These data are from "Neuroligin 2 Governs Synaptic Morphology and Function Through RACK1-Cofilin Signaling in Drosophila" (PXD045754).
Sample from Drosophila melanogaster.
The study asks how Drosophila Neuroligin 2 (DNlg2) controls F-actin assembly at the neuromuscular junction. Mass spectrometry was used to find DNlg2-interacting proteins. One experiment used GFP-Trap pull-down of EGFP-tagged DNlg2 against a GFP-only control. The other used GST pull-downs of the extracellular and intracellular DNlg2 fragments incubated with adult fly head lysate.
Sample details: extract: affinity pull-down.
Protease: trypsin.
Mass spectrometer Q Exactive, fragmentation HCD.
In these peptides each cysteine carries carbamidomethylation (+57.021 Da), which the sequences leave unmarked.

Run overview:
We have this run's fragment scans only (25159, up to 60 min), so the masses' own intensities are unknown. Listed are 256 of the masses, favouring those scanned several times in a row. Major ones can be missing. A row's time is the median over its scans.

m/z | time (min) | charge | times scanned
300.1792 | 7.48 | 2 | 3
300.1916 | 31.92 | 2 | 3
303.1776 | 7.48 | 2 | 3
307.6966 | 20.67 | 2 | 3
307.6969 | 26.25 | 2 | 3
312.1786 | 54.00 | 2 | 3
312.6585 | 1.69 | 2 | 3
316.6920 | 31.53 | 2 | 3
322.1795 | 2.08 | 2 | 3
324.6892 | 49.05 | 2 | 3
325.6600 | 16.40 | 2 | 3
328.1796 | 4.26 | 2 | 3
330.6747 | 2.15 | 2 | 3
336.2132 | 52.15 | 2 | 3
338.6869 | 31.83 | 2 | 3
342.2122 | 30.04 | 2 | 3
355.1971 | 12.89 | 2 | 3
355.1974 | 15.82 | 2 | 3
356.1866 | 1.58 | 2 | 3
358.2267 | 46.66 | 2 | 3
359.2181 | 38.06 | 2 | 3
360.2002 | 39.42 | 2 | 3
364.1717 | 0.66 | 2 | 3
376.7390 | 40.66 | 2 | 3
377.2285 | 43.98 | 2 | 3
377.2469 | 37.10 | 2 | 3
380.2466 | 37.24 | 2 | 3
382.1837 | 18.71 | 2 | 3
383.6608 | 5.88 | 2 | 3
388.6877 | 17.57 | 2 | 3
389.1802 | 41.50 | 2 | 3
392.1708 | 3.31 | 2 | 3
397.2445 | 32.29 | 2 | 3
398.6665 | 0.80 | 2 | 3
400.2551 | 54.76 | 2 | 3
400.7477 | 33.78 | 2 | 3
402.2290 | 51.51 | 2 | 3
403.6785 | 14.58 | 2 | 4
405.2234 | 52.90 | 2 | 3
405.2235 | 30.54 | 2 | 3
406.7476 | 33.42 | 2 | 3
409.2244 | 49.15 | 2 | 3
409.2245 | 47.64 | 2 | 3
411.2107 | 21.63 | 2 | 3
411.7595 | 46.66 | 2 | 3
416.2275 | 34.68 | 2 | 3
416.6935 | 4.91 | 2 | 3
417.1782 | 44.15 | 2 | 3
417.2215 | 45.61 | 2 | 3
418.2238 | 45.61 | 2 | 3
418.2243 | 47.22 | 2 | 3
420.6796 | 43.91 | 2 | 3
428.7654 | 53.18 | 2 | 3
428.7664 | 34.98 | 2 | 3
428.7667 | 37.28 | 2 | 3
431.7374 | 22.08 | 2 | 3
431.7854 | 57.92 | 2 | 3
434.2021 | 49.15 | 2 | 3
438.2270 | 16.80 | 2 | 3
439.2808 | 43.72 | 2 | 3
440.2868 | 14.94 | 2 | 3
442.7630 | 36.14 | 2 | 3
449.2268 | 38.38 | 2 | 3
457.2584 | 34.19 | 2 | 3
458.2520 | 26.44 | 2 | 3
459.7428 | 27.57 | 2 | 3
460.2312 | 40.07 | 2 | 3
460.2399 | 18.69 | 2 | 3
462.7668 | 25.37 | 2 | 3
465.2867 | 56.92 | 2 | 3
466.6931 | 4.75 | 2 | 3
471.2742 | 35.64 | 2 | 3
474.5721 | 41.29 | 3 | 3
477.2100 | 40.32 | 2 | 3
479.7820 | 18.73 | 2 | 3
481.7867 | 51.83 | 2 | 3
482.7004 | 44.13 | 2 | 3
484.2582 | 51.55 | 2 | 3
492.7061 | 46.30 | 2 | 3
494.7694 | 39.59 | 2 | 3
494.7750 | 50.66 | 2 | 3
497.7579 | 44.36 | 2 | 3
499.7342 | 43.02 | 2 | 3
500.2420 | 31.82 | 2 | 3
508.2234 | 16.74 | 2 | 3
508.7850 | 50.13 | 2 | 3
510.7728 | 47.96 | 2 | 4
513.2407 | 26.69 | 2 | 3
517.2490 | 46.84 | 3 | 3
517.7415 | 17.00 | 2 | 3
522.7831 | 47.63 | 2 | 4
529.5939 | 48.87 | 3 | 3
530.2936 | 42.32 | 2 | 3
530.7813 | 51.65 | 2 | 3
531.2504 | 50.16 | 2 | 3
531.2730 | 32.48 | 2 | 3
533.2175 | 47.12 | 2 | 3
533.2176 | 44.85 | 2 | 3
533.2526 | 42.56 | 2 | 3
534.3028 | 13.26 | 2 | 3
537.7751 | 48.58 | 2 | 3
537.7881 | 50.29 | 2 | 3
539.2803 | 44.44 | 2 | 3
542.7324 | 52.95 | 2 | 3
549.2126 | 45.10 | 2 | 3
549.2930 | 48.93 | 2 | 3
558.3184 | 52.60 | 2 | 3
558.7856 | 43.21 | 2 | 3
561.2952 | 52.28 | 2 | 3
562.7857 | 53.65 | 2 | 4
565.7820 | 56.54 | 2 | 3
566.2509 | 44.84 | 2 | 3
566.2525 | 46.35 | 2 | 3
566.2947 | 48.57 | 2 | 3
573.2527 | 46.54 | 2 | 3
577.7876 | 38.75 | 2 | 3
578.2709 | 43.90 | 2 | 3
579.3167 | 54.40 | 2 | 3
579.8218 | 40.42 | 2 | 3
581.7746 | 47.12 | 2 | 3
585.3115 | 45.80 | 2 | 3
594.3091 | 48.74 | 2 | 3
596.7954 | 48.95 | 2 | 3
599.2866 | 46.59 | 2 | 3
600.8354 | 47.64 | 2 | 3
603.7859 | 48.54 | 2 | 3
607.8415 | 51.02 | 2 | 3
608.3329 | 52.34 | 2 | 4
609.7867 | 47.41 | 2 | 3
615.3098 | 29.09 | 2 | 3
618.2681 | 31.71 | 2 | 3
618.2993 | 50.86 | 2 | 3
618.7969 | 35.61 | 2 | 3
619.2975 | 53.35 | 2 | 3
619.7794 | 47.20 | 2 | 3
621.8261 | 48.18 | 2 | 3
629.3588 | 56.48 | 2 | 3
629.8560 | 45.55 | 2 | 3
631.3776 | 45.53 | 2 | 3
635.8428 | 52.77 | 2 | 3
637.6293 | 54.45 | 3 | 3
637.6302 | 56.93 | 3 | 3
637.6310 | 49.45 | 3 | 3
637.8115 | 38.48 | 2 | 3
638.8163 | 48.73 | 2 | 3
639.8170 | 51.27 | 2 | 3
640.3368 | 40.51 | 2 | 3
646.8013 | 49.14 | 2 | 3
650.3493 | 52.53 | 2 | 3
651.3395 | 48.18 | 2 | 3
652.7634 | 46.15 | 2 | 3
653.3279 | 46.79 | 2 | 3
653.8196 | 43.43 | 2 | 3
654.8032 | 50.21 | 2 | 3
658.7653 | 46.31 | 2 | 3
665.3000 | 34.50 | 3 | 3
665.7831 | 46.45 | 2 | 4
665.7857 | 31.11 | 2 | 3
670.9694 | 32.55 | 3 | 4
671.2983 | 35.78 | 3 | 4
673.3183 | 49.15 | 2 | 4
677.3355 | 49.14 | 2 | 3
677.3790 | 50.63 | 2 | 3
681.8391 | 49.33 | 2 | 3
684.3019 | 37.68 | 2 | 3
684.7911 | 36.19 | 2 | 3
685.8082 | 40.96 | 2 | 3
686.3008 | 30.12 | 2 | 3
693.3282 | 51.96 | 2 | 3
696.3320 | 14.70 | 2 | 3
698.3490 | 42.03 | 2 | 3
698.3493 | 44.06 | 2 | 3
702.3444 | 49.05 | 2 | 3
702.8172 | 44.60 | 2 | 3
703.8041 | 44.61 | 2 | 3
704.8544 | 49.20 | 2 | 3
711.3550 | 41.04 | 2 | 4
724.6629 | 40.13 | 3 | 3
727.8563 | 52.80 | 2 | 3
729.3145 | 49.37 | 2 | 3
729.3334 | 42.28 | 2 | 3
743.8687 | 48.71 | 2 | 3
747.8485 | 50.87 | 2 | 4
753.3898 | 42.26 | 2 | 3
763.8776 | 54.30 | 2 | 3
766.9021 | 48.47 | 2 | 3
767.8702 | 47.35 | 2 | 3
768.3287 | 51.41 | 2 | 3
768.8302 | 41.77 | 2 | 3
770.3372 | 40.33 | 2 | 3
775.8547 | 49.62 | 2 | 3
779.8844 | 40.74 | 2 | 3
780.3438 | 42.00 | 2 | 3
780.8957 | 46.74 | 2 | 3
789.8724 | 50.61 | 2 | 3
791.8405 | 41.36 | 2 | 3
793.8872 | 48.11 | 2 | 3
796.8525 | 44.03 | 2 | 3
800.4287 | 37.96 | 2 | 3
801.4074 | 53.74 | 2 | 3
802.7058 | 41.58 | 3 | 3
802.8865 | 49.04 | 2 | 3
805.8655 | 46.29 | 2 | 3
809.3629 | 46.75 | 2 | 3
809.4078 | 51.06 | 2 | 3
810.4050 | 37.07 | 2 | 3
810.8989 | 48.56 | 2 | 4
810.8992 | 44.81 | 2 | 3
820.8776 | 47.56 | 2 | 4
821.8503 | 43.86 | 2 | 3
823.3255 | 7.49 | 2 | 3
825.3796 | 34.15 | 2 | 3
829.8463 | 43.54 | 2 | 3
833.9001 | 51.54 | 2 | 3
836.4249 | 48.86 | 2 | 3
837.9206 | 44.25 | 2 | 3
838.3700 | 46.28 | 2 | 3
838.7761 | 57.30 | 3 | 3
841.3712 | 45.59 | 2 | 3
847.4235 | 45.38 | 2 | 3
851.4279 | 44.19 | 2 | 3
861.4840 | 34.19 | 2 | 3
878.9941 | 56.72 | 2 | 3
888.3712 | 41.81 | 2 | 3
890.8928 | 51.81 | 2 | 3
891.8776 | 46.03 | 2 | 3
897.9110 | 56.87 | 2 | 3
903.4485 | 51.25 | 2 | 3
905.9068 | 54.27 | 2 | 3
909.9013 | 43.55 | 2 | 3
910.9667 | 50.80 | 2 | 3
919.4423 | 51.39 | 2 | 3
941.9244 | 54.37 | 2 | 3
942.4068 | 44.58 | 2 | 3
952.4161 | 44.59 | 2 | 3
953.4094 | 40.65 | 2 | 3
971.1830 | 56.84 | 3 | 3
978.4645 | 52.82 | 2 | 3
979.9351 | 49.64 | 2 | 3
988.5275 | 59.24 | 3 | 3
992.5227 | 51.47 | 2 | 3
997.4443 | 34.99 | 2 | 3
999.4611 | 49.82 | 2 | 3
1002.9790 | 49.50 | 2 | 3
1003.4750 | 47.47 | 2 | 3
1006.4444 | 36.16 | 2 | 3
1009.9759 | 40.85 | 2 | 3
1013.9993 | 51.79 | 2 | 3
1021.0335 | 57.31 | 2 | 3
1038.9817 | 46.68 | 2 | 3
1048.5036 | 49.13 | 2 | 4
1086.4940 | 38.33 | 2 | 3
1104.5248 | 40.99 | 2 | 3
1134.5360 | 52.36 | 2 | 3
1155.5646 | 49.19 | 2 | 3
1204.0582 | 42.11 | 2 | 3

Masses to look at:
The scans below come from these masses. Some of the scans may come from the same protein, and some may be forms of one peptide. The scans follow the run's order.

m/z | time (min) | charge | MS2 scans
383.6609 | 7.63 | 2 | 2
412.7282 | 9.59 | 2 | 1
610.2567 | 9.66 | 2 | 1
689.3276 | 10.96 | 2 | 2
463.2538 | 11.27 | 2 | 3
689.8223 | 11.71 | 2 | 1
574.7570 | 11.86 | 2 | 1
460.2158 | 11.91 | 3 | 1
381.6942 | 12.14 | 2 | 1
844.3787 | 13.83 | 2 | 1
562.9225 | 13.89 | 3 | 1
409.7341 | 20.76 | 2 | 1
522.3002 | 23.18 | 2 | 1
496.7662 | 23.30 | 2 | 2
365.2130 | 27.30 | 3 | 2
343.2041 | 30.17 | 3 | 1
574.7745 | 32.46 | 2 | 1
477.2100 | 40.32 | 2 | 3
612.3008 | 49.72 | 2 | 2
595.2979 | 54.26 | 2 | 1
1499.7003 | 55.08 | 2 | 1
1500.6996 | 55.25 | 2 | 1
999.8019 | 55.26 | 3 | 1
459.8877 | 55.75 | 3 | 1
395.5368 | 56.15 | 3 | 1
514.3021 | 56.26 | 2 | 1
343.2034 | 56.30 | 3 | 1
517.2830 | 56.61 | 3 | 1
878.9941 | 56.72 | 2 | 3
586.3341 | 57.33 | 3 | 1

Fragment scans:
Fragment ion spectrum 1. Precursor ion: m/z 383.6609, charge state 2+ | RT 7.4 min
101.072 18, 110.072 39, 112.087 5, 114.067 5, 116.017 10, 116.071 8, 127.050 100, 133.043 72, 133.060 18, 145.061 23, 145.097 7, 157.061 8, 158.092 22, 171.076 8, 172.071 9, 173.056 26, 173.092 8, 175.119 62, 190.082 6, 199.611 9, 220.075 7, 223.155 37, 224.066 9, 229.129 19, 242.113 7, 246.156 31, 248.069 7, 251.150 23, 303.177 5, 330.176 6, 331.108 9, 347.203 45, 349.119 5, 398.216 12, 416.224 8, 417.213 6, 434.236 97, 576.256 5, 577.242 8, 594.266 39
What each peak is: {"112.087": "immonium R-NH3", "133.043": "immonium C(cam)", "145.061": "a_2+", "145.097": "internal-TA-CO", "158.092": "y_1-NH3+", "173.056": "b_2+", "173.092": "internal-TA", "175.119": "y_1+", "220.075": "internal-CS-CO", "229.129": "y_2-NH3+", "246.156": "y_2+", "248.069": "internal-CS", "330.176": "y_3-NH3+", "331.108": "internal-CST-H2O", "347.203": "y_3+", "349.119": "internal-CST", "416.224": "y_4-H2O+", "417.213": "y_4-NH3+", "434.236": "y_4+", "576.256": "y_5-H2O+", "577.242": "y_5-NH3+", "594.266": "y_5+"}
Putative peptide: GDCSTAR (confidence 0.99)

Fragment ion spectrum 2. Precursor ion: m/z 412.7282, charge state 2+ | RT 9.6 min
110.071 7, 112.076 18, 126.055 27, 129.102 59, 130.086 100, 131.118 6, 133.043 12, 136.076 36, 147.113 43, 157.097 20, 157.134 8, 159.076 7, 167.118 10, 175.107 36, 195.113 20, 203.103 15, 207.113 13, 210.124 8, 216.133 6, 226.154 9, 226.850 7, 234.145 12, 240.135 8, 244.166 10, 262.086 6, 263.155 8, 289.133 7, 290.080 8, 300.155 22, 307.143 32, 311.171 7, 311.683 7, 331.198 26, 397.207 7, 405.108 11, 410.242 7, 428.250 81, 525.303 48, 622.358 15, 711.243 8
What each peak is: {"129.102": "y_1-H2O+", "130.086": "y_1-NH3+", "147.113": "y_1+", "167.118": "internal-PP-CO", "175.107": "a_2+", "195.113": "internal-PP", "203.103": "b_2+", "216.133": "y_2-H2O+", "234.145": "y_2+", "263.155": "y_5++", "300.155": "b_3+", "311.683": "y_6++", "331.198": "y_3+", "397.207": "b_4+", "410.242": "y_4-H2O+", "428.250": "y_4+", "525.303": "y_5+", "622.358": "y_6+"}
Putative peptide: TTPPPPSK (confidence 0.99)

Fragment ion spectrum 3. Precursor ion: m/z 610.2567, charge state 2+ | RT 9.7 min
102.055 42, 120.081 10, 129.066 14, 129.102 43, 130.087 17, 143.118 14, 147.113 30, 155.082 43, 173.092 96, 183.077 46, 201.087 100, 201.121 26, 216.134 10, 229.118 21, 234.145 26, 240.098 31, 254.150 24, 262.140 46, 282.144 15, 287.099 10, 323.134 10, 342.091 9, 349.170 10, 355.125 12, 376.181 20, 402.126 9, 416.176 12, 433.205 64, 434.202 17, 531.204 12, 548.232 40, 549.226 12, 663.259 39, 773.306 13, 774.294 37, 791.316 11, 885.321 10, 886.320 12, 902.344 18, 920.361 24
What each peak is: {"102.055": "a_1+", "129.102": "y_1-H2O+", "130.087": "y_1-NH3+", "147.113": "y_1+", "173.092": "a_2+", "183.077": "b_2-H2O+", "201.087": "b_2+", "229.118": "internal-VE", "262.140": "y_2+", "282.144": "b_3-H2O+", "287.099": "internal-N[Deamidated]GN", "376.181": "y_3+", "402.126": "internal-DN[Deamidated]GN", "416.176": "y_4-NH3+", "433.205": "y_4+", "531.204": "y_5-NH3+", "548.232": "y_5+", "663.259": "y_6+", "773.306": "y_7-H2O+", "774.294": "y_7-NH3+", "791.316": "y_7+", "902.344": "y_8-H2O+", "920.361": "y_8+"}
Putative peptide: EAVEQDN[Deamidated]GNDK (confidence 0.98)

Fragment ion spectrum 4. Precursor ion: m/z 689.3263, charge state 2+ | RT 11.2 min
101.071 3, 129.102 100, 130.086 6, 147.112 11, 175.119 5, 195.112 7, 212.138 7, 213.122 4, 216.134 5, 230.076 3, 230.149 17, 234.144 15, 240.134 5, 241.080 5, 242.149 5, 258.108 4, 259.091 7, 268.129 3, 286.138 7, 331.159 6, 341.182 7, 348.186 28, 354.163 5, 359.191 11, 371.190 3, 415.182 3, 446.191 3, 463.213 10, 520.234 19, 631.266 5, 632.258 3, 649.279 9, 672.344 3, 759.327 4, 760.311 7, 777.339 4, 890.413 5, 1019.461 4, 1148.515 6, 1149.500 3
What each peak is: {"101.071": "immonium Q", "129.102": "y_1-H2O+", "130.086": "y_1-NH3+", "147.112": "y_1+", "212.138": "b_2-H2O+", "213.122": "b_2-NH3+", "216.134": "y_2-H2O+", "230.076": "internal-DN", "230.149": "b_2+", "234.144": "y_2+", "241.080": "internal-EE-H2O", "242.149": "internal-LQ", "258.108": "internal-QE", "259.091": "internal-EE", "331.159": "y_3-NH3+", "341.182": "b_3-H2O+", "348.186": "y_3+", "359.191": "b_3+", "371.190": "internal-ELQ", "446.191": "y_4-NH3+", "463.213": "y_4+", "520.234": "y_5+", "631.266": "y_6-H2O+", "649.279": "y_6+", "759.327": "y_7-H2O+", "760.311": "y_7-NH3+", "777.339": "y_7+", "890.413": "y_8+", "1019.461": "y_9+"}
Putative peptide: TKEELQEGDNSK (confidence 0.99)

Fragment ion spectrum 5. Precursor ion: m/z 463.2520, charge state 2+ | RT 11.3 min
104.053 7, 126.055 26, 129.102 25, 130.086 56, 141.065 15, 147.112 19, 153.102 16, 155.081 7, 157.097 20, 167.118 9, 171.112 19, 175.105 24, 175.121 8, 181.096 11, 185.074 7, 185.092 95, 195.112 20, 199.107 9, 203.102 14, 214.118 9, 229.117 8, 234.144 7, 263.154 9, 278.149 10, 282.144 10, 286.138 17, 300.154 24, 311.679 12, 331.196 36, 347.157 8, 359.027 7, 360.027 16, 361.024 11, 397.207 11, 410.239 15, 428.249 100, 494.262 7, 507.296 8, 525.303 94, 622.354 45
Against scan 2, the neutral mass is about 101.05 Da heavier. The peaks in common include scan 2's y_1+, y_2+, y_3+, y_4+, y_5+, y_5++, y_6+ and y_6++.
What each peak is: {"129.102": "y_1-H2O+", "130.086": "y_1-NH3+", "147.112": "y_1+", "167.118": "internal-PP-CO", "171.112": "internal-TP-CO", "175.105": "a_2+", "181.096": "internal-TP-H2O", "185.092": "b_2-H2O+", "195.112": "internal-PP", "199.107": "internal-TP", "203.102": "b_2+", "234.144": "y_2+", "263.154": "y_5++", "282.144": "internal-PPS", "286.138": "b_3-H2O+", "300.154": "internal-TTP", "311.679": "y_6++", "331.196": "y_3+", "397.207": "internal-TTPP", "410.239": "y_4-H2O+", "428.249": "y_4+", "507.296": "y_5-H2O+", "525.303": "y_5+", "622.354": "y_6+"}
Putative peptide: TTTPPPPSK (confidence 0.99)

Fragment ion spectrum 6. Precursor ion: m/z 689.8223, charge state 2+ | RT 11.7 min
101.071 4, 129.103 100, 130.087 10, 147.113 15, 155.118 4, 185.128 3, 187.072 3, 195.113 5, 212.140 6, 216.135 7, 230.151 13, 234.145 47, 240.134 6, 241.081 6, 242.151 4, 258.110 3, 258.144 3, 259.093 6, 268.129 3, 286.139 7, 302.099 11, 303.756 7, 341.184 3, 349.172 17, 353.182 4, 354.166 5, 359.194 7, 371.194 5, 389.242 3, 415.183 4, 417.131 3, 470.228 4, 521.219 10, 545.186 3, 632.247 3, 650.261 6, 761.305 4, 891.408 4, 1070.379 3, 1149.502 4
Against scan 4, this peptide measures about 0.99 Da heavier. Recurring here: scan 4's b_2+, b_3+, y_1+ and y_2+. Shifted by that mass: that scan's y_3+ to 349.172, y_5+ to 521.219, y_6+ to 650.261, y_8+ to 891.408.
What each peak is: {"101.071": "immonium Q", "129.103": "y_1-H2O+", "130.087": "y_1-NH3+", "147.113": "y_1+", "187.072": "internal-EG", "212.140": "b_2-H2O+", "216.135": "y_2-H2O+", "230.151": "b_2+", "234.145": "y_2+", "240.134": "internal-KE-H2O", "241.081": "internal-EE-H2O", "242.151": "internal-LQ", "258.110": "internal-QE", "258.144": "internal-KE", "259.093": "internal-EE", "302.099": "internal-EGD", "341.184": "b_3-H2O+", "349.172": "y_3+", "353.182": "internal-ELQ-H2O", "359.194": "b_3+", "371.194": "internal-ELQ", "470.228": "b_4-H2O+", "521.219": "y_5+", "632.247": "y_6-H2O+", "650.261": "y_6+", "761.305": "y_7-NH3+", "891.408": "y_8+", "1149.502": "y_10+"}
Putative peptide: TKEELQEGDN[Deamidated]SK (confidence 0.99)

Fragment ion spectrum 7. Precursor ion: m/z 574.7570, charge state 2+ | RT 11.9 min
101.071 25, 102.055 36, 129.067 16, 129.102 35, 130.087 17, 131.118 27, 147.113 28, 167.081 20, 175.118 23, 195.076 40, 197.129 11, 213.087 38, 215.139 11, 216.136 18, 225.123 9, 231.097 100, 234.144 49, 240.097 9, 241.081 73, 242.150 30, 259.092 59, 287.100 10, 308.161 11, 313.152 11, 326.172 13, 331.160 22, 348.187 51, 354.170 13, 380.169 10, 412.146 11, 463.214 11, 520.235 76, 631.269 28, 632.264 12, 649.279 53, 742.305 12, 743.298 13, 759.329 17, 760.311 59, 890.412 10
Against scan 4, this peptide measures about 229.14 Da lighter. Shared peaks include that scan's y_1+, y_2+, y_3+, y_4+, y_5+, y_6+ and y_8+.
What each peak is: {"101.071": "immonium Q", "102.055": "a_1+", "129.102": "y_1-H2O+", "130.087": "y_1-NH3+", "147.113": "y_1+", "216.136": "y_2-H2O+", "231.097": "a_2+", "234.144": "y_2+", "241.081": "b_2-H2O+", "242.150": "internal-LQ", "259.092": "b_2+", "287.100": "internal-GDN", "331.160": "y_3-NH3+", "348.187": "y_3+", "380.169": "y_7-H2O++", "463.214": "y_4+", "520.235": "y_5+", "631.269": "y_6-H2O+", "649.279": "y_6+", "759.329": "y_7-H2O+", "760.311": "y_7-NH3+", "890.412": "y_8+"}
Putative peptide: EELQEGDNSK (confidence 0.99)

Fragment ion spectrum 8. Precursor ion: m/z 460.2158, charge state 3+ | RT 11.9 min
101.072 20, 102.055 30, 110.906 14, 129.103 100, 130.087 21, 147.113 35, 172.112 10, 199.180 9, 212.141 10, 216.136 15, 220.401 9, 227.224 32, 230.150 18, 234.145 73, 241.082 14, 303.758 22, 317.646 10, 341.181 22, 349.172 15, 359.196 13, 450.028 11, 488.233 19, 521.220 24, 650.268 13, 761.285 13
Same neutral mass as scan 6, in a different charge state and at about the same time. The peaks in common include scan 6's b_2+, b_3+, y_1+, y_2+, y_3+, y_5+ and y_6+.
What each peak is: {"101.072": "immonium Q", "102.055": "immonium E", "129.103": "y_1-H2O+", "130.087": "y_1-NH3+", "147.113": "y_1+", "212.141": "b_2-H2O+", "216.136": "y_2-H2O+", "230.150": "b_2+", "234.145": "y_2+", "341.181": "b_3-H2O+", "349.172": "y_3+", "359.196": "b_3+", "488.233": "b_4+", "521.220": "y_5+", "650.268": "y_6+"}
Putative peptide: TKEELQEGDN[Deamidated]SK (confidence 0.99)

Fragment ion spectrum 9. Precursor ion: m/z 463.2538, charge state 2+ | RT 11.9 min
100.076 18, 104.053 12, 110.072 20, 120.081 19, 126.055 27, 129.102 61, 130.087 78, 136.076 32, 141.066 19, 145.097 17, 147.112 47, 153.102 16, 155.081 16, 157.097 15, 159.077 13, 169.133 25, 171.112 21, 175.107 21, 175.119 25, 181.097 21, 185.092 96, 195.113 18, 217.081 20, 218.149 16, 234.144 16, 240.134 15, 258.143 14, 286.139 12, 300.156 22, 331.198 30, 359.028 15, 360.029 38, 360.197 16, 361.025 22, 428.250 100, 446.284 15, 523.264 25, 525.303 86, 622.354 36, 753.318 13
Same precursor as scan 5. Shared peaks include scan 5's y_1+, y_2+, y_3+, y_4+, y_5+ and y_6+.
What each peak is: {"129.102": "y_1-H2O+", "130.087": "y_1-NH3+", "147.112": "y_1+", "175.107": "a_2+", "185.092": "b_2-H2O+", "195.113": "internal-PP", "234.144": "y_2+", "286.139": "b_3-H2O+", "300.156": "internal-TTP", "331.198": "y_3+", "428.250": "y_4+", "525.303": "y_5+", "622.354": "y_6+"}
Putative peptide: TTTPPPPSK (confidence 0.99)

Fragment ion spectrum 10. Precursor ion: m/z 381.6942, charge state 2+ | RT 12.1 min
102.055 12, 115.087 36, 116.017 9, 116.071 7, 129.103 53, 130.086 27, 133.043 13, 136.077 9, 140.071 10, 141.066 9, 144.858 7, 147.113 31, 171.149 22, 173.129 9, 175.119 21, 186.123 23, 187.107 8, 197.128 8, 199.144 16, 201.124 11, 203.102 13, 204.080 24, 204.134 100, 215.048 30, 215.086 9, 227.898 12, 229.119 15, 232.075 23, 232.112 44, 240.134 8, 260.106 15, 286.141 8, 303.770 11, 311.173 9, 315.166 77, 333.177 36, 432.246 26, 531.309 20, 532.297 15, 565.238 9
What each peak is: {"102.055": "immonium E", "129.103": "y_1-H2O+", "130.086": "y_1-NH3+", "133.043": "immonium C(cam)", "147.113": "y_1+", "171.149": "internal-VV-CO", "186.123": "y_2-H2O+", "187.107": "y_2-NH3+", "199.144": "internal-VV", "201.124": "internal-VE-CO", "204.080": "a_2+", "204.134": "y_2+", "229.119": "internal-VE", "232.075": "b_2+", "232.112": "internal-CV-CO", "260.106": "internal-CV", "286.141": "internal-VEG", "315.166": "y_3-H2O+", "333.177": "y_3+", "432.246": "y_4+", "531.309": "y_5+"}
Putative peptide: ACVVEGK (confidence 0.99)

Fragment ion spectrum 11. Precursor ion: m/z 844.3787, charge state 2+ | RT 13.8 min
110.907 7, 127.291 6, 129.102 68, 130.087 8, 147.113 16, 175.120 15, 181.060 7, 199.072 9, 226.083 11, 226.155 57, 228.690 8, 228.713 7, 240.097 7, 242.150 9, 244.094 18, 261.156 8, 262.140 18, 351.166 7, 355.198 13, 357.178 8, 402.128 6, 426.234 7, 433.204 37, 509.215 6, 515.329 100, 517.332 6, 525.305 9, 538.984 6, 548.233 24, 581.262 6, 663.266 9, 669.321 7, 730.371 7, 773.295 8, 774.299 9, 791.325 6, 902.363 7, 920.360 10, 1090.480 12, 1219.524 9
Compared with scan 3, the neutral mass is about 468.24 Da heavier. Shared peaks include scan 3's y_1+, y_2+, y_4+, y_5+, y_6+, y_7+ and y_8+. Moved by the same mass: that scan's b_2+ to 669.321 (b_6+ here).
What each peak is: {"129.102": "y_1-H2O+", "130.087": "y_1-NH3+", "147.113": "y_1+", "226.083": "b_2-H2O+", "244.094": "b_2+", "262.140": "y_2+", "355.198": "internal-PKE", "357.178": "internal-VEQ", "402.128": "internal-DN[Deamidated]GN", "426.234": "internal-PKEA", "433.204": "y_4+", "525.305": "internal-PKEAV", "548.233": "y_5+", "581.262": "b_5-NH3+", "663.266": "y_6+", "669.321": "b_6+", "773.295": "y_7-H2O+", "774.299": "y_7-NH3+", "791.325": "y_7+", "902.363": "y_8-H2O+", "920.360": "y_8+", "1090.480": "y_10+", "1219.524": "y_11+"}
Putative peptide: ENPKEAVEQDN[Deamidated]GNDK (confidence 0.98)

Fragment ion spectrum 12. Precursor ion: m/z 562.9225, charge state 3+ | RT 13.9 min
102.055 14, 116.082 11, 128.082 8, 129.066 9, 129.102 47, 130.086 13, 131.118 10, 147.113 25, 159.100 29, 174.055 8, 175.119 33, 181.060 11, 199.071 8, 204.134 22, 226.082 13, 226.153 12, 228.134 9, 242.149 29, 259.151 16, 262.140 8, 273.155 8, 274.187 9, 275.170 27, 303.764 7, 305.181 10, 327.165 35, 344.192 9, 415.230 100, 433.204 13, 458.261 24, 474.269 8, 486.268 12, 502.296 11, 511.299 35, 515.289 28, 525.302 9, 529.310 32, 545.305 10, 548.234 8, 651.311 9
Compared with scan 11, this peptide measures about 1.00 Da lighter. Recurring here: that scan's y_1+, y_2+ and y_4+.
What each peak is: {"102.055": "a_1+", "129.102": "y_1-H2O+", "130.086": "y_1-NH3+", "147.113": "y_1+", "226.082": "b_2-H2O+", "262.140": "y_2+", "433.204": "y_4+", "651.311": "b_6-H2O+"}
Putative peptide: ENPKEAVEQDNGNDK (confidence 0.60)

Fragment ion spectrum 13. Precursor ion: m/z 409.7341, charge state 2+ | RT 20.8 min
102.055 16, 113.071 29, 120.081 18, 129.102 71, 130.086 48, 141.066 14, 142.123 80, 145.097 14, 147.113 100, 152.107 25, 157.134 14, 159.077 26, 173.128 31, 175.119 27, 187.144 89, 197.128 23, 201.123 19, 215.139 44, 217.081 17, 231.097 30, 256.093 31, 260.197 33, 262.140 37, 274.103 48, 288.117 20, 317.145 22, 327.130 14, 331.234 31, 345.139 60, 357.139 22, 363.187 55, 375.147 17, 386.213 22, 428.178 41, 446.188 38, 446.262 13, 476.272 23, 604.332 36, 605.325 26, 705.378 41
What each peak is: {"129.102": "y_1-H2O+", "130.086": "y_1-NH3+", "147.113": "y_1+", "187.144": "a_2+", "197.128": "b_2-H2O+", "215.139": "b_2+", "256.093": "internal-GTD-H2O", "260.197": "y_2+", "274.103": "internal-GTD", "288.117": "internal-TDA", "331.234": "y_3+", "345.139": "internal-GTDA", "446.262": "y_4+", "604.332": "y_6+", "705.378": "y_7+"}
Putative peptide: ITGTDAIK (confidence 0.99)

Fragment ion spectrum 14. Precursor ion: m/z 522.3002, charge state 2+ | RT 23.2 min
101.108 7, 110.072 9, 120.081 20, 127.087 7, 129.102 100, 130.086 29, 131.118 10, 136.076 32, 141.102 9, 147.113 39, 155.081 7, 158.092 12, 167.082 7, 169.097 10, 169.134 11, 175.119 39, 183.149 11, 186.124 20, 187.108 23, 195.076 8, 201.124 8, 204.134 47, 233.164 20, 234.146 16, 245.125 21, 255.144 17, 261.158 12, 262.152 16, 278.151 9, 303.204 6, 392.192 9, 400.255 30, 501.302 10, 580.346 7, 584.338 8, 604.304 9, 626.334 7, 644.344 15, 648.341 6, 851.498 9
What each peak is: {"101.108": "a_1+", "129.102": "y_1-H2O+", "130.086": "y_1-NH3+", "147.113": "y_1+", "169.097": "b_2-NH3+", "186.124": "b_2+", "187.108": "y_2-NH3+", "204.134": "y_2+", "303.204": "y_3+", "400.255": "y_4+", "501.302": "y_5+", "580.346": "b_6-CH4SO+", "584.338": "y_6-CH4SO+", "626.334": "b_6-H2O+", "644.344": "b_6+", "648.341": "y_6+", "851.498": "y_9-CH4SO+"}
Putative peptide: KGPLM[Oxidation]TPVGK (confidence 0.98)

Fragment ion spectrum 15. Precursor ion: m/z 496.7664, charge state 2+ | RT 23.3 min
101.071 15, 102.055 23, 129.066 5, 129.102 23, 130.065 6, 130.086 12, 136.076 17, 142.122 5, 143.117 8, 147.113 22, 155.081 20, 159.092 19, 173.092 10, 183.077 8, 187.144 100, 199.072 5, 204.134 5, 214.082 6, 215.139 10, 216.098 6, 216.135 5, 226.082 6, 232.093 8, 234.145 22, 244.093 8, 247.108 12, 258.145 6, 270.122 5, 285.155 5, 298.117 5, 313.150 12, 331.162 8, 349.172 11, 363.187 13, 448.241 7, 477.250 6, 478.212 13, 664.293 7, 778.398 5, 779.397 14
What each peak is: {"129.102": "y_1-H2O+", "130.086": "y_1-NH3+", "147.113": "y_1+", "187.144": "a_2+", "214.082": "internal-SGS-H2O", "215.139": "b_2+", "216.135": "y_2-H2O+", "232.093": "internal-SGS", "234.145": "y_2+", "258.145": "internal-LSG", "331.162": "y_3-H2O+", "349.172": "y_3+", "448.241": "y_4+", "778.398": "y_8+"}
Putative peptide: TLSGSVVDSK (confidence 0.99)

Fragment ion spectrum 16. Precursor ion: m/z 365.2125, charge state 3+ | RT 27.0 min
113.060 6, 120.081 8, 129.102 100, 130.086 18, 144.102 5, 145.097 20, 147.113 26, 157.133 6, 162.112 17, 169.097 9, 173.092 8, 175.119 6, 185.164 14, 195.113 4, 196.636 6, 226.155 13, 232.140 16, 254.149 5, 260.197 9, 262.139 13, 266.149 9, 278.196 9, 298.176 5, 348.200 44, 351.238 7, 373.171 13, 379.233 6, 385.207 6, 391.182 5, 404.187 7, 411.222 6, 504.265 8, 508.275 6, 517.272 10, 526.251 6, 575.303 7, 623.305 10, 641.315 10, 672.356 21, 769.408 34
What each peak is: {"129.102": "y_1-H2O+", "130.086": "y_1-NH3+", "147.113": "y_1+", "262.139": "y_2+", "266.149": "internal-PPA", "373.171": "y_3-H2O+", "379.233": "internal-PPAI", "385.207": "y_7++", "391.182": "y_3+", "411.222": "internal-PAIE", "504.265": "y_4+", "508.275": "internal-PPAIE", "526.251": "internal-PAIED", "575.303": "y_5+", "623.305": "internal-PPAIED", "672.356": "y_6+", "769.408": "y_7+"}
Putative peptide: VPKPPAIEDK (confidence 0.99)

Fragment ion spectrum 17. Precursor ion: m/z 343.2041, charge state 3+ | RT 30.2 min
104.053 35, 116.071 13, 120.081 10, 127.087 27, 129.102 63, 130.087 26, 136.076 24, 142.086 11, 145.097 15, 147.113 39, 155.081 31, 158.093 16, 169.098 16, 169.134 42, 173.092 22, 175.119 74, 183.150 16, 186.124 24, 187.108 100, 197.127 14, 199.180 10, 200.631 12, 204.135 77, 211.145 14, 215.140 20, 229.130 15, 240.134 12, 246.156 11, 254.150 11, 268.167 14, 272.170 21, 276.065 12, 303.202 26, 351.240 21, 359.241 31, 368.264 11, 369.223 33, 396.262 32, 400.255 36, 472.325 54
Relative to scan 14, this peptide measures about 16.00 Da lighter. The peaks in common include that scan's b_2+, y_1+, y_2+, y_3+ and y_4+.
What each peak is: {"104.053": "immonium M", "129.102": "y_1-H2O+", "130.087": "y_1-NH3+", "147.113": "y_1+", "169.098": "b_2-NH3+", "186.124": "b_2+", "187.108": "y_2-NH3+", "200.631": "y_4++", "204.135": "y_2+", "254.150": "internal-PVG", "268.167": "internal-GPL", "303.202": "y_3+", "368.264": "a_4+", "396.262": "b_4+", "400.255": "y_4+"}
Putative peptide: KGPLMTPVGK (confidence 0.99)

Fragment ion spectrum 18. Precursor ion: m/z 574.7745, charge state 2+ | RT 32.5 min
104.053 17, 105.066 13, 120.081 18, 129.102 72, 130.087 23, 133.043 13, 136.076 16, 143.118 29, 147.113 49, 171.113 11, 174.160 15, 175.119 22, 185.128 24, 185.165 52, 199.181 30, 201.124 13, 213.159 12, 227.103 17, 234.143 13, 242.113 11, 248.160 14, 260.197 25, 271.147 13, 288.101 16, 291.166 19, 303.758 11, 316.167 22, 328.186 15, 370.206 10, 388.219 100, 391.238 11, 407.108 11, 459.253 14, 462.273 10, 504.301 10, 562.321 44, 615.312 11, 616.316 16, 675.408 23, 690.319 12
What each peak is: {"104.053": "immonium M", "129.102": "y_1-H2O+", "130.087": "y_1-NH3+", "133.043": "immonium C(cam)", "147.113": "y_1+", "185.165": "a_2+", "213.159": "b_2+", "234.143": "y_2+", "242.113": "internal-PGS", "291.166": "y_3+", "328.186": "b_3+", "370.206": "y_4-H2O+", "388.219": "y_4+", "459.253": "y_5+", "690.319": "y_7+"}
Putative peptide: VLDMCAAPGSK (confidence 0.99)

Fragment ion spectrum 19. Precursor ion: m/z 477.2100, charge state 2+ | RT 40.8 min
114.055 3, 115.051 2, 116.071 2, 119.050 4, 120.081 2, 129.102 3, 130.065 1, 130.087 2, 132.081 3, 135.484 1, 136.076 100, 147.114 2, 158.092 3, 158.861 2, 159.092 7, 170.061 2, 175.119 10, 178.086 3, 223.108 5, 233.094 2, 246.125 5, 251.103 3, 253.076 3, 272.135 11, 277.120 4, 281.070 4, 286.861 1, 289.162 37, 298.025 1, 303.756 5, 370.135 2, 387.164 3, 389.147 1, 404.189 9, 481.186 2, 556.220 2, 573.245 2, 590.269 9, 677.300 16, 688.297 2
What each peak is: {"114.055": "b_1+", "136.076": "immonium Y", "158.092": "y_1-NH3+", "159.092": "immonium W", "175.119": "y_1+", "223.108": "internal-YS-CO", "233.094": "internal-YS-H2O", "251.103": "internal-YS", "272.135": "y_2-NH3+", "277.120": "b_2+", "289.162": "y_2+", "387.164": "y_3-NH3+", "389.147": "internal-SWD", "404.189": "y_3+", "573.245": "y_4-NH3+", "590.269": "y_4+", "677.300": "y_5+"}
Putative peptide: [Acetyl]-AYSWDNR (confidence 0.99)

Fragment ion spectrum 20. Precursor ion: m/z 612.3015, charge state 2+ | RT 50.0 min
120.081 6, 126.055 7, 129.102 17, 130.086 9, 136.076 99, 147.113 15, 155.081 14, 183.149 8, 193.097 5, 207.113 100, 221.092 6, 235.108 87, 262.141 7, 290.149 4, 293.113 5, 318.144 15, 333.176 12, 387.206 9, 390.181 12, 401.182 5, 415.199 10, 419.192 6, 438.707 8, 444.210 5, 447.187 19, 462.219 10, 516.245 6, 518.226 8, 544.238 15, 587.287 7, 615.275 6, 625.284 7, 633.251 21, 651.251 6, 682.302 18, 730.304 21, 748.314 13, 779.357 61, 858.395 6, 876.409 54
What each peak is: {"129.102": "y_1-H2O+", "130.086": "y_1-NH3+", "136.076": "immonium Y", "147.113": "y_1+", "155.081": "internal-PG", "193.097": "internal-GY-CO", "207.113": "a_2+", "221.092": "internal-GY", "235.108": "b_2+", "262.141": "y_2+", "293.113": "internal-YE", "318.144": "internal-PGY", "333.176": "y_3+", "390.181": "y_7++", "415.199": "internal-PPGY", "438.707": "y_8++", "444.210": "y_4-H2O+", "447.187": "internal-PGYE", "462.219": "y_4+", "518.226": "internal-PGYEA", "544.238": "internal-PPGYE", "615.275": "internal-PPGYEA", "625.284": "y_5+", "633.251": "internal-PGYEAD", "682.302": "y_6+", "779.357": "y_7+", "858.395": "y_8-H2O+", "876.409": "y_8+"}
Putative peptide: YALPPGYEADK (confidence 0.99)

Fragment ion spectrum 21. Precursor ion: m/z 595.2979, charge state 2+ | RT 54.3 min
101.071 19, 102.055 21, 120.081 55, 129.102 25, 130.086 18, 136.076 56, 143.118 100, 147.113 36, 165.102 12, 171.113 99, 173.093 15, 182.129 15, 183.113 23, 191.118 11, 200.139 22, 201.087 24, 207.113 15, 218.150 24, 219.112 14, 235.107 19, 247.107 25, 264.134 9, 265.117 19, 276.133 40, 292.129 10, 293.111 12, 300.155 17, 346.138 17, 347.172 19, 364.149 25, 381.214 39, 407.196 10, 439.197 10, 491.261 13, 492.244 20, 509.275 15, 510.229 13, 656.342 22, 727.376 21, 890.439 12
What each peak is: {"101.071": "immonium Q", "102.055": "immonium E", "120.081": "immonium F", "129.102": "y_1-H2O+", "130.086": "y_1-NH3+", "136.076": "immonium Y", "143.118": "a_2+", "147.113": "y_1+", "171.113": "b_2+", "173.093": "internal-AE-CO", "191.118": "internal-AF-CO", "200.139": "y_2-H2O+", "201.087": "internal-AE", "207.113": "internal-YA-CO", "218.150": "y_2+", "219.112": "internal-AF", "235.107": "internal-YA", "264.134": "internal-QY-CO", "265.117": "internal-EY-CO", "276.133": "internal-FQ", "292.129": "internal-QY", "293.111": "internal-EY", "300.155": "b_3+", "346.138": "internal-AEY-H2O", "347.172": "internal-AFQ", "364.149": "internal-AEY", "381.214": "y_3+", "439.197": "internal-FQY", "491.261": "y_4-H2O+", "492.244": "y_4-NH3+", "509.275": "y_4+", "656.342": "y_5+", "727.376": "y_6+", "890.439": "y_7+"}
Putative peptide: VAEYAFQYAK (confidence 0.99)

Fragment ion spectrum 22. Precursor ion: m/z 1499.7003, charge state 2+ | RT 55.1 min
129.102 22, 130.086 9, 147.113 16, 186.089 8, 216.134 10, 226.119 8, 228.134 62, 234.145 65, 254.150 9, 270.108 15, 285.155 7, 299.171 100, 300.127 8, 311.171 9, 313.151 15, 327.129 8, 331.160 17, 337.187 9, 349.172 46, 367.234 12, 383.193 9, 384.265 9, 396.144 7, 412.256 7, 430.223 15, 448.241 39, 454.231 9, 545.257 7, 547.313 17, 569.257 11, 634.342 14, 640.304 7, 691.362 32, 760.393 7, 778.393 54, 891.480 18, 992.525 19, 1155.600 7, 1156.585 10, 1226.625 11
What each peak is: {"129.102": "y_1-H2O+", "130.086": "y_1-NH3+", "147.113": "y_1+", "186.089": "internal-NA", "216.134": "y_2-H2O+", "228.134": "b_2+", "234.145": "y_2+", "270.108": "internal-PGD", "299.171": "b_3+", "327.129": "internal-GPGD", "331.160": "y_3-H2O+", "349.172": "y_3+", "383.193": "internal-PGDI", "412.256": "b_4+", "448.241": "y_4+", "454.231": "internal-PGDIA", "547.313": "y_5+", "569.257": "internal-PGDIAD", "634.342": "y_6+", "691.362": "y_7+", "778.393": "y_8+", "891.480": "y_9+", "992.525": "y_10+", "1226.625": "y_12+"}
Putative peptide: LNALMGGGGACGSGPGDIADAYTLSGSVVDSK selected as M+1 (confidence 0.90)

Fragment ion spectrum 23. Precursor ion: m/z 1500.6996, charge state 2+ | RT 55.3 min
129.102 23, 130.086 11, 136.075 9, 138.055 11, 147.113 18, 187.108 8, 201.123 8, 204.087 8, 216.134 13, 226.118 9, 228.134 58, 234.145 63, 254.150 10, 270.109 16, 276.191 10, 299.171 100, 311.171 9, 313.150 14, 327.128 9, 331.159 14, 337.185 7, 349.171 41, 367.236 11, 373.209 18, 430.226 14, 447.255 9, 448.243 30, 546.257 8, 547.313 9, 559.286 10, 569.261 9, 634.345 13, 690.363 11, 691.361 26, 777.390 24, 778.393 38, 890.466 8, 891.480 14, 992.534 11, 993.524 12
What each peak is: {"129.102": "y_1-H2O+", "130.086": "y_1-NH3+", "136.075": "immonium Y", "147.113": "y_1+", "187.108": "internal-SV", "201.123": "internal-LS", "216.134": "y_2-H2O+", "228.134": "b_2+", "234.145": "y_2+", "270.109": "internal-PGD", "299.171": "b_3+", "327.128": "internal-GPGD", "331.159": "y_3-H2O+", "349.171": "y_3+", "430.226": "y_4-H2O+", "448.243": "y_4+", "547.313": "y_5+", "634.345": "y_6+", "691.361": "y_7+", "778.393": "y_8+", "891.480": "y_9+", "992.534": "y_10+"}
Putative peptide: LNALMGGGGACGSGPGDIADAYTLSGSVVDSK selected as M+3 (confidence 0.90)

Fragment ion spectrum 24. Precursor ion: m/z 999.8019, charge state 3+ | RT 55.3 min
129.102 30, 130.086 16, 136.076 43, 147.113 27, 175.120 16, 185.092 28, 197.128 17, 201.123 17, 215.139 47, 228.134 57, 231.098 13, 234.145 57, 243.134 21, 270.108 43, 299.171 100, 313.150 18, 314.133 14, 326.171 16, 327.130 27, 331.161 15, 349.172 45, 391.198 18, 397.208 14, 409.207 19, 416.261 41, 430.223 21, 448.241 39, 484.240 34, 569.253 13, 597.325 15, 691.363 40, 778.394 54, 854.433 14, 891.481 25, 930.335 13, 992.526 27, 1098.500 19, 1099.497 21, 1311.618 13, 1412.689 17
Relative to scan 15, this peptide measures about 2004.87 Da heavier. Shared peaks include that scan's y_1+, y_2+, y_3+, y_4+ and y_8+.
What each peak is: {"129.102": "y_1-H2O+", "130.086": "y_1-NH3+", "136.076": "immonium Y", "147.113": "y_1+", "197.128": "internal-TL-H2O", "201.123": "internal-LS", "215.139": "internal-TL", "228.134": "b_2+", "234.145": "y_2+", "270.108": "internal-PGD", "299.171": "b_3+", "327.130": "internal-GPGD", "331.161": "y_3-H2O+", "349.172": "y_3+", "448.241": "y_4+", "569.253": "internal-PGDIAD", "691.363": "y_7+", "778.394": "y_8+", "891.481": "y_9+", "992.526": "y_10+", "1412.689": "y_14+"}
Putative peptide: LNALMGGGGACGSGPGDIADAYTLSGSVVDSK (confidence 0.90)

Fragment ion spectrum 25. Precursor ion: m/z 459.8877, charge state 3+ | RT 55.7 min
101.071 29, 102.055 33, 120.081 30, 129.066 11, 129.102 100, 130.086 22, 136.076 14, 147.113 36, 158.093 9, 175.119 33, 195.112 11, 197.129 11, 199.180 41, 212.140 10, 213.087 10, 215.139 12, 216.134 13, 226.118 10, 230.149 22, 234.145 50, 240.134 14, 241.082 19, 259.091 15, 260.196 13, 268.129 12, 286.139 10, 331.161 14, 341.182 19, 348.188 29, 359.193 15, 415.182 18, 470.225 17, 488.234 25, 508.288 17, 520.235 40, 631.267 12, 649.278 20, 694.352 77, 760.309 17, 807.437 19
Same neutral mass as scan 4, in a different charge state, but 45 min later. The peaks in common include that scan's b_2+, b_3+, y_1+, y_2+, y_3+, y_5+ and y_6+.
What each peak is: {"101.071": "immonium Q", "102.055": "immonium E", "129.102": "y_1-H2O+", "130.086": "y_1-NH3+", "147.113": "y_1+", "212.140": "b_2-H2O+", "216.134": "y_2-H2O+", "230.149": "b_2+", "234.145": "y_2+", "331.161": "y_3-NH3+", "341.182": "b_3-H2O+", "348.188": "y_3+", "359.193": "b_3+", "470.225": "b_4-H2O+", "488.234": "b_4+", "520.235": "y_5+", "631.267": "y_6-H2O+", "649.278": "y_6+", "760.309": "y_7-NH3+"}
Putative peptide: TKEELQEGDNSK (confidence 0.99)

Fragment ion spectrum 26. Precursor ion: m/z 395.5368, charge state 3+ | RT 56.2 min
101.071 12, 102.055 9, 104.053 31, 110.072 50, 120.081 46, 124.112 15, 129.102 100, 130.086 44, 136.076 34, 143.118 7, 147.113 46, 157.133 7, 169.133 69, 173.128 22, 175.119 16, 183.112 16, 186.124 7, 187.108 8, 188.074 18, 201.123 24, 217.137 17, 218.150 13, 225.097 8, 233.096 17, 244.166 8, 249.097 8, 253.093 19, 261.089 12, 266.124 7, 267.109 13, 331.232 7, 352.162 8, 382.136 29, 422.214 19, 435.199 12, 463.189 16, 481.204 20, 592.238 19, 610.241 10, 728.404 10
What each peak is: {"102.055": "immonium E", "104.053": "immonium M", "110.072": "immonium H", "129.102": "y_1-H2O+", "130.086": "y_1-NH3+", "147.113": "y_1+", "201.123": "y_2-NH3+", "217.137": "a_2+", "218.150": "y_2+", "331.232": "y_3+", "352.162": "internal-VDH", "382.136": "internal-DHE", "481.204": "internal-EVDH"}
Putative peptide: LMEVDHEIAK (confidence 0.90)

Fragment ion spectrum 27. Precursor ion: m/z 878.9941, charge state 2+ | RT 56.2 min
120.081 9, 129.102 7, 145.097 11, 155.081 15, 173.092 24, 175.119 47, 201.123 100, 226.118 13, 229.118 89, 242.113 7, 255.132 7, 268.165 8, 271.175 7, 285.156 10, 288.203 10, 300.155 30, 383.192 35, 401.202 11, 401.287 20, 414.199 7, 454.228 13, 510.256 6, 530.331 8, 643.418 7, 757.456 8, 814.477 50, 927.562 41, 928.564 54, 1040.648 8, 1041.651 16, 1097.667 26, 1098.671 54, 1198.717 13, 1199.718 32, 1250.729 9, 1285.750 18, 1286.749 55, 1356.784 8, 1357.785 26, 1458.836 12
What each peak is: {"145.097": "internal-AT-CO", "155.081": "internal-AT-H2O", "173.092": "internal-AT", "175.119": "y_1+", "201.123": "a_2+", "229.118": "b_2+", "271.175": "y_2-NH3+", "285.156": "internal-IGN", "288.203": "y_2+", "300.155": "b_3+", "383.192": "b_4-H2O+", "401.202": "b_4+", "401.287": "y_3+", "414.199": "internal-GNLE", "454.228": "b_5-H2O+", "530.331": "y_4+", "643.418": "y_5+", "757.456": "y_6+", "814.477": "y_7+", "927.562": "y_8+", "1040.648": "y_9+", "1097.667": "y_10+", "1198.717": "y_11+", "1285.750": "y_12+", "1356.784": "y_13+"}
Putative peptide: DLATASTGIIGNLELLR (confidence 0.99)

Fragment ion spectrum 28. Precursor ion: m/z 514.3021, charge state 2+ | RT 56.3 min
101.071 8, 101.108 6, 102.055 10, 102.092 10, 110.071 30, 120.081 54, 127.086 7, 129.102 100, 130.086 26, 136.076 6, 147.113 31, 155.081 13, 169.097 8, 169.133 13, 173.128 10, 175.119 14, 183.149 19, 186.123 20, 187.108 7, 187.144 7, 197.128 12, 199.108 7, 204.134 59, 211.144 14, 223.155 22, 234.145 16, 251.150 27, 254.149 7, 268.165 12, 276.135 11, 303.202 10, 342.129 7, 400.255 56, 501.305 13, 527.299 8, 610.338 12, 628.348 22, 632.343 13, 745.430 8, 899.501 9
Same neutral mass as scan 17, in a different charge state, but 26 min later. Shared peaks include that scan's b_2+, y_1+, y_2+, y_3+ and y_4+.
What each peak is: {"101.108": "a_1+", "127.086": "internal-GP-CO", "129.102": "y_1-H2O+", "130.086": "y_1-NH3+", "147.113": "y_1+", "155.081": "internal-GP", "169.097": "b_2-NH3+", "169.133": "internal-PV-CO", "183.149": "internal-PL-CO", "186.123": "b_2+", "187.108": "y_2-NH3+", "197.128": "internal-PV", "199.108": "internal-TP", "204.134": "y_2+", "211.144": "internal-PL", "254.149": "internal-PVG", "268.165": "internal-GPL", "303.202": "y_3+", "400.255": "y_4+", "501.305": "y_5+", "527.299": "b_5+", "610.338": "b_6-H2O+", "628.348": "b_6+", "632.343": "y_6+", "745.430": "y_7+", "899.501": "y_9+"}
Putative peptide: KGPLMTPVGK (confidence 0.99)

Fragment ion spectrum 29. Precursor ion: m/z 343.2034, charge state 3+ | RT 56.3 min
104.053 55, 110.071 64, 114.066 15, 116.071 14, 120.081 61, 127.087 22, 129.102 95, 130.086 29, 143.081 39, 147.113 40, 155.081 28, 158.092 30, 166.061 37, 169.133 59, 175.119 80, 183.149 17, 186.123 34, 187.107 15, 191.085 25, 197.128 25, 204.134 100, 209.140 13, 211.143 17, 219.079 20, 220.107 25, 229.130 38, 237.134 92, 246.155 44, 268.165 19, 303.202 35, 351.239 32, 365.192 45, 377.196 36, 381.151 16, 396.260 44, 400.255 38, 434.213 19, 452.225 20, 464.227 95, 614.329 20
The same neutral mass as scan 28, at another charge and at about the same time. The peaks in common include scan 28's b_2+, y_1+, y_2+, y_3+ and y_4+.
What each peak is: {"104.053": "immonium M", "129.102": "y_1-H2O+", "130.086": "y_1-NH3+", "147.113": "y_1+", "186.123": "b_2+", "187.107": "y_2-NH3+", "204.134": "y_2+", "268.165": "internal-GPL", "303.202": "y_3+", "396.260": "b_4+", "400.255": "y_4+", "614.329": "y_6-H2O+"}
Putative peptide: KGPLMTPVGK (confidence 0.99)

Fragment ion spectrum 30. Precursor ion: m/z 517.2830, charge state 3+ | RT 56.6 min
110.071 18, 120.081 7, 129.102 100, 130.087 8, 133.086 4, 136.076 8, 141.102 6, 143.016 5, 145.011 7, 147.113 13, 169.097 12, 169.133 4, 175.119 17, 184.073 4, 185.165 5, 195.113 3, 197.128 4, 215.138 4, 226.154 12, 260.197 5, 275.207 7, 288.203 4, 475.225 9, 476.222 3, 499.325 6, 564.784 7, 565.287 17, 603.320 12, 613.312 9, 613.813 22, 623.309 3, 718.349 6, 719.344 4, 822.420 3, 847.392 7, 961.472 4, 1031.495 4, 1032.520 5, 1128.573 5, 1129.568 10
Compared with scan 16, this peptide measures about 456.21 Da heavier. Moved by the same mass, divided by the ion's charge: that scan's y_1+ to 603.320 (y_5+ here), y_2+ to 718.349 (y_6+ here), y_3+ to 847.392 (y_7+ here), y_6+ to 1128.573 (y_10+ here), y_7++ to 613.312 (y_11++ here).
What each peak is: {"169.133": "a_2+", "175.119": "y_1+", "197.128": "b_2+", "475.225": "y_4+", "564.784": "y_10++", "603.320": "y_5+", "613.312": "y_11++", "718.349": "y_6+", "847.392": "y_7+", "1128.573": "y_10+"}
Putative peptide: VPKPPAIEDKGNER (confidence 0.99)

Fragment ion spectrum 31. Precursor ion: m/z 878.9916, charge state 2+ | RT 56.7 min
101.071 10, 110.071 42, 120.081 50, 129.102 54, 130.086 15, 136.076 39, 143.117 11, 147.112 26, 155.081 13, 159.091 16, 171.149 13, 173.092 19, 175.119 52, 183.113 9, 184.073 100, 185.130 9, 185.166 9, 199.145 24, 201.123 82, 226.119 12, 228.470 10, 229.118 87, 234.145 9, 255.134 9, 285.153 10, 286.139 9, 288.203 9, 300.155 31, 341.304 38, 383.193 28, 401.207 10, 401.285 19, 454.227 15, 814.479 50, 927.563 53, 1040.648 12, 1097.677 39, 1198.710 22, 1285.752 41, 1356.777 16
Same precursor as scan 27. Recurring here: scan 27's y_3+, y_7+, y_8+, y_9+, y_10+, y_11+, y_12+ and y_13+.
What each peak is: {"155.081": "internal-AT-H2O", "173.092": "internal-AT", "175.119": "y_1+", "185.130": "internal-LA", "201.123": "a_2+", "229.118": "b_2+", "285.153": "internal-IGN", "288.203": "y_2+", "300.155": "b_3+", "383.193": "b_4-H2O+", "401.207": "b_4+", "401.285": "y_3+", "454.227": "b_5-H2O+", "814.479": "y_7+", "927.563": "y_8+", "1040.648": "y_9+", "1097.677": "y_10+", "1198.710": "y_11+", "1285.752": "y_12+", "1356.777": "y_13+"}
Putative peptide: DLATASTGIIGNLELLR (confidence 0.99)

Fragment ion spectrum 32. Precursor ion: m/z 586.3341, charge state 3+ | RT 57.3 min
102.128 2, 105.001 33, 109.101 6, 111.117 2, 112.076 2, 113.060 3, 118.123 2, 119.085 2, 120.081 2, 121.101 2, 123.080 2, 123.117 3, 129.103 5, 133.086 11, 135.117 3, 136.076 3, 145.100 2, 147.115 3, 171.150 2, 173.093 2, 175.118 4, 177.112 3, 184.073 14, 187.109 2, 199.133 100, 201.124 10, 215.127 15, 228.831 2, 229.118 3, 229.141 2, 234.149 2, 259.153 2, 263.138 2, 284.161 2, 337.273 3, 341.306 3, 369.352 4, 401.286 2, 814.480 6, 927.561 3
The same neutral mass as scan 27, at another charge. Recurring here: that scan's b_2+, y_1+, y_3+, y_7+ and y_8+.
What each peak is: {"175.118": "y_1+", "201.124": "a_2+", "229.118": "b_2+", "401.286": "y_3+", "814.480": "y_7+", "927.561": "y_8+"}
Putative peptide: DLATASTGIIGNLELLR (confidence 0.90)

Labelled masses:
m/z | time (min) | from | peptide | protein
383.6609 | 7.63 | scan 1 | GDCSTAR | Scp1
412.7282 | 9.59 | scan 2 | TTPPPPSK | Nlg2
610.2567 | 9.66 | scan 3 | EAVEQDN[Deamidated]GNDK | Hsp23
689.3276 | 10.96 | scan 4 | TKEELQEGDNSK | Nlg2
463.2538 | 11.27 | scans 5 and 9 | TTTPPPPSK | Nlg2
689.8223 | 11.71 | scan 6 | TKEELQEGDN[Deamidated]SK | Nlg2
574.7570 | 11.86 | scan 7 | EELQEGDNSK | Nlg2
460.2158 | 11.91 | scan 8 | TKEELQEGDN[Deamidated]SK | Nlg2
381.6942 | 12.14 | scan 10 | ACVVEGK | Scp1
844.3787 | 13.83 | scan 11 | ENPKEAVEQDN[Deamidated]GNDK | Hsp23
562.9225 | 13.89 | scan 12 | ENPKEAVEQDNGNDK (uncertain) | Hsp23, if the peptide is right
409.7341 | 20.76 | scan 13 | ITGTDAIK | CCT5
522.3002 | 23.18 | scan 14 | KGPLM[Oxidation]TPVGK | Idh3a
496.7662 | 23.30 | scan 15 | TLSGSVVDSK | Nlg2
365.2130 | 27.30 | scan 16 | VPKPPAIEDK | Hsp23
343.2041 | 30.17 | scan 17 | KGPLMTPVGK | Idh3a
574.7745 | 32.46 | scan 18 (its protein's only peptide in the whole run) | VLDMCAAPGSK | Nsun2 (rests on one peptide)
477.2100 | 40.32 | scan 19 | [Acetyl]-AYSWDNR | Scp1
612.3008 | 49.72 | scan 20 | YALPPGYEADK | Hsp23
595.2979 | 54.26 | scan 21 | VAEYAFQYAK | Idh3a
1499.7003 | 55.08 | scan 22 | LNALMGGGGACGSGPGDIADAYTLSGSVVDSK selected as M+1 | Nlg2
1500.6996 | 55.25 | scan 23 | LNALMGGGGACGSGPGDIADAYTLSGSVVDSK selected as M+3 | Nlg2
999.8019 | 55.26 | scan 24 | LNALMGGGGACGSGPGDIADAYTLSGSVVDSK | Nlg2
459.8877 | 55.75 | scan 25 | TKEELQEGDNSK | Nlg2
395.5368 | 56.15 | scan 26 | LMEVDHEIAK | CCT5
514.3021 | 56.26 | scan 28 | KGPLMTPVGK | Idh3a
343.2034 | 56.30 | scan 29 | KGPLMTPVGK | Idh3a
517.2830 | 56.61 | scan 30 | VPKPPAIEDKGNER | Hsp23
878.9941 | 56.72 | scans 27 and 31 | DLATASTGIIGNLELLR | Nlg2
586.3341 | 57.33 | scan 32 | DLATASTGIIGNLELLR | Nlg2

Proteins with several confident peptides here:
- Scans 1, 10 and 19: 3 peptides of GH15296p (Scp1, Q8MSI2). These scans cover residues 2-8 and 37-50 of its 189 residues.
- Scans 2, 4, 5, 6, 7, 8, 9, 15, 22, 23, 24, 25, 27, 31 and 32: 7 peptides of Neuroligin (Nlg2, Q6NR70). These scans cover residues 877-885, 940-956, 1004-1015 and 1022-1053 of its 1248 residues.
- Scans 3, 11, 16, 20 and 30: 5 peptides of Heat shock protein 23 (Hsp23, P02516). These scans cover residues 118-128, 143-156 and 172-186 of its 186 residues. Scan 12 may belong here too.
- Scans 13 and 26: 2 peptides of T-complex protein 1 subunit epsilon (CCT5, Q7KKI0). These scans cover residues 29-36 and 81-90 of its 542 residues.
- Scans 14, 17, 21, 28 and 29: 2 peptides of Probable isocitrate dehydrogenase [NAD] subunit alpha, mitochondrial (Idh3a, Q9VWH4). These scans cover residues 112-121 and 195-204 of its 377 residues.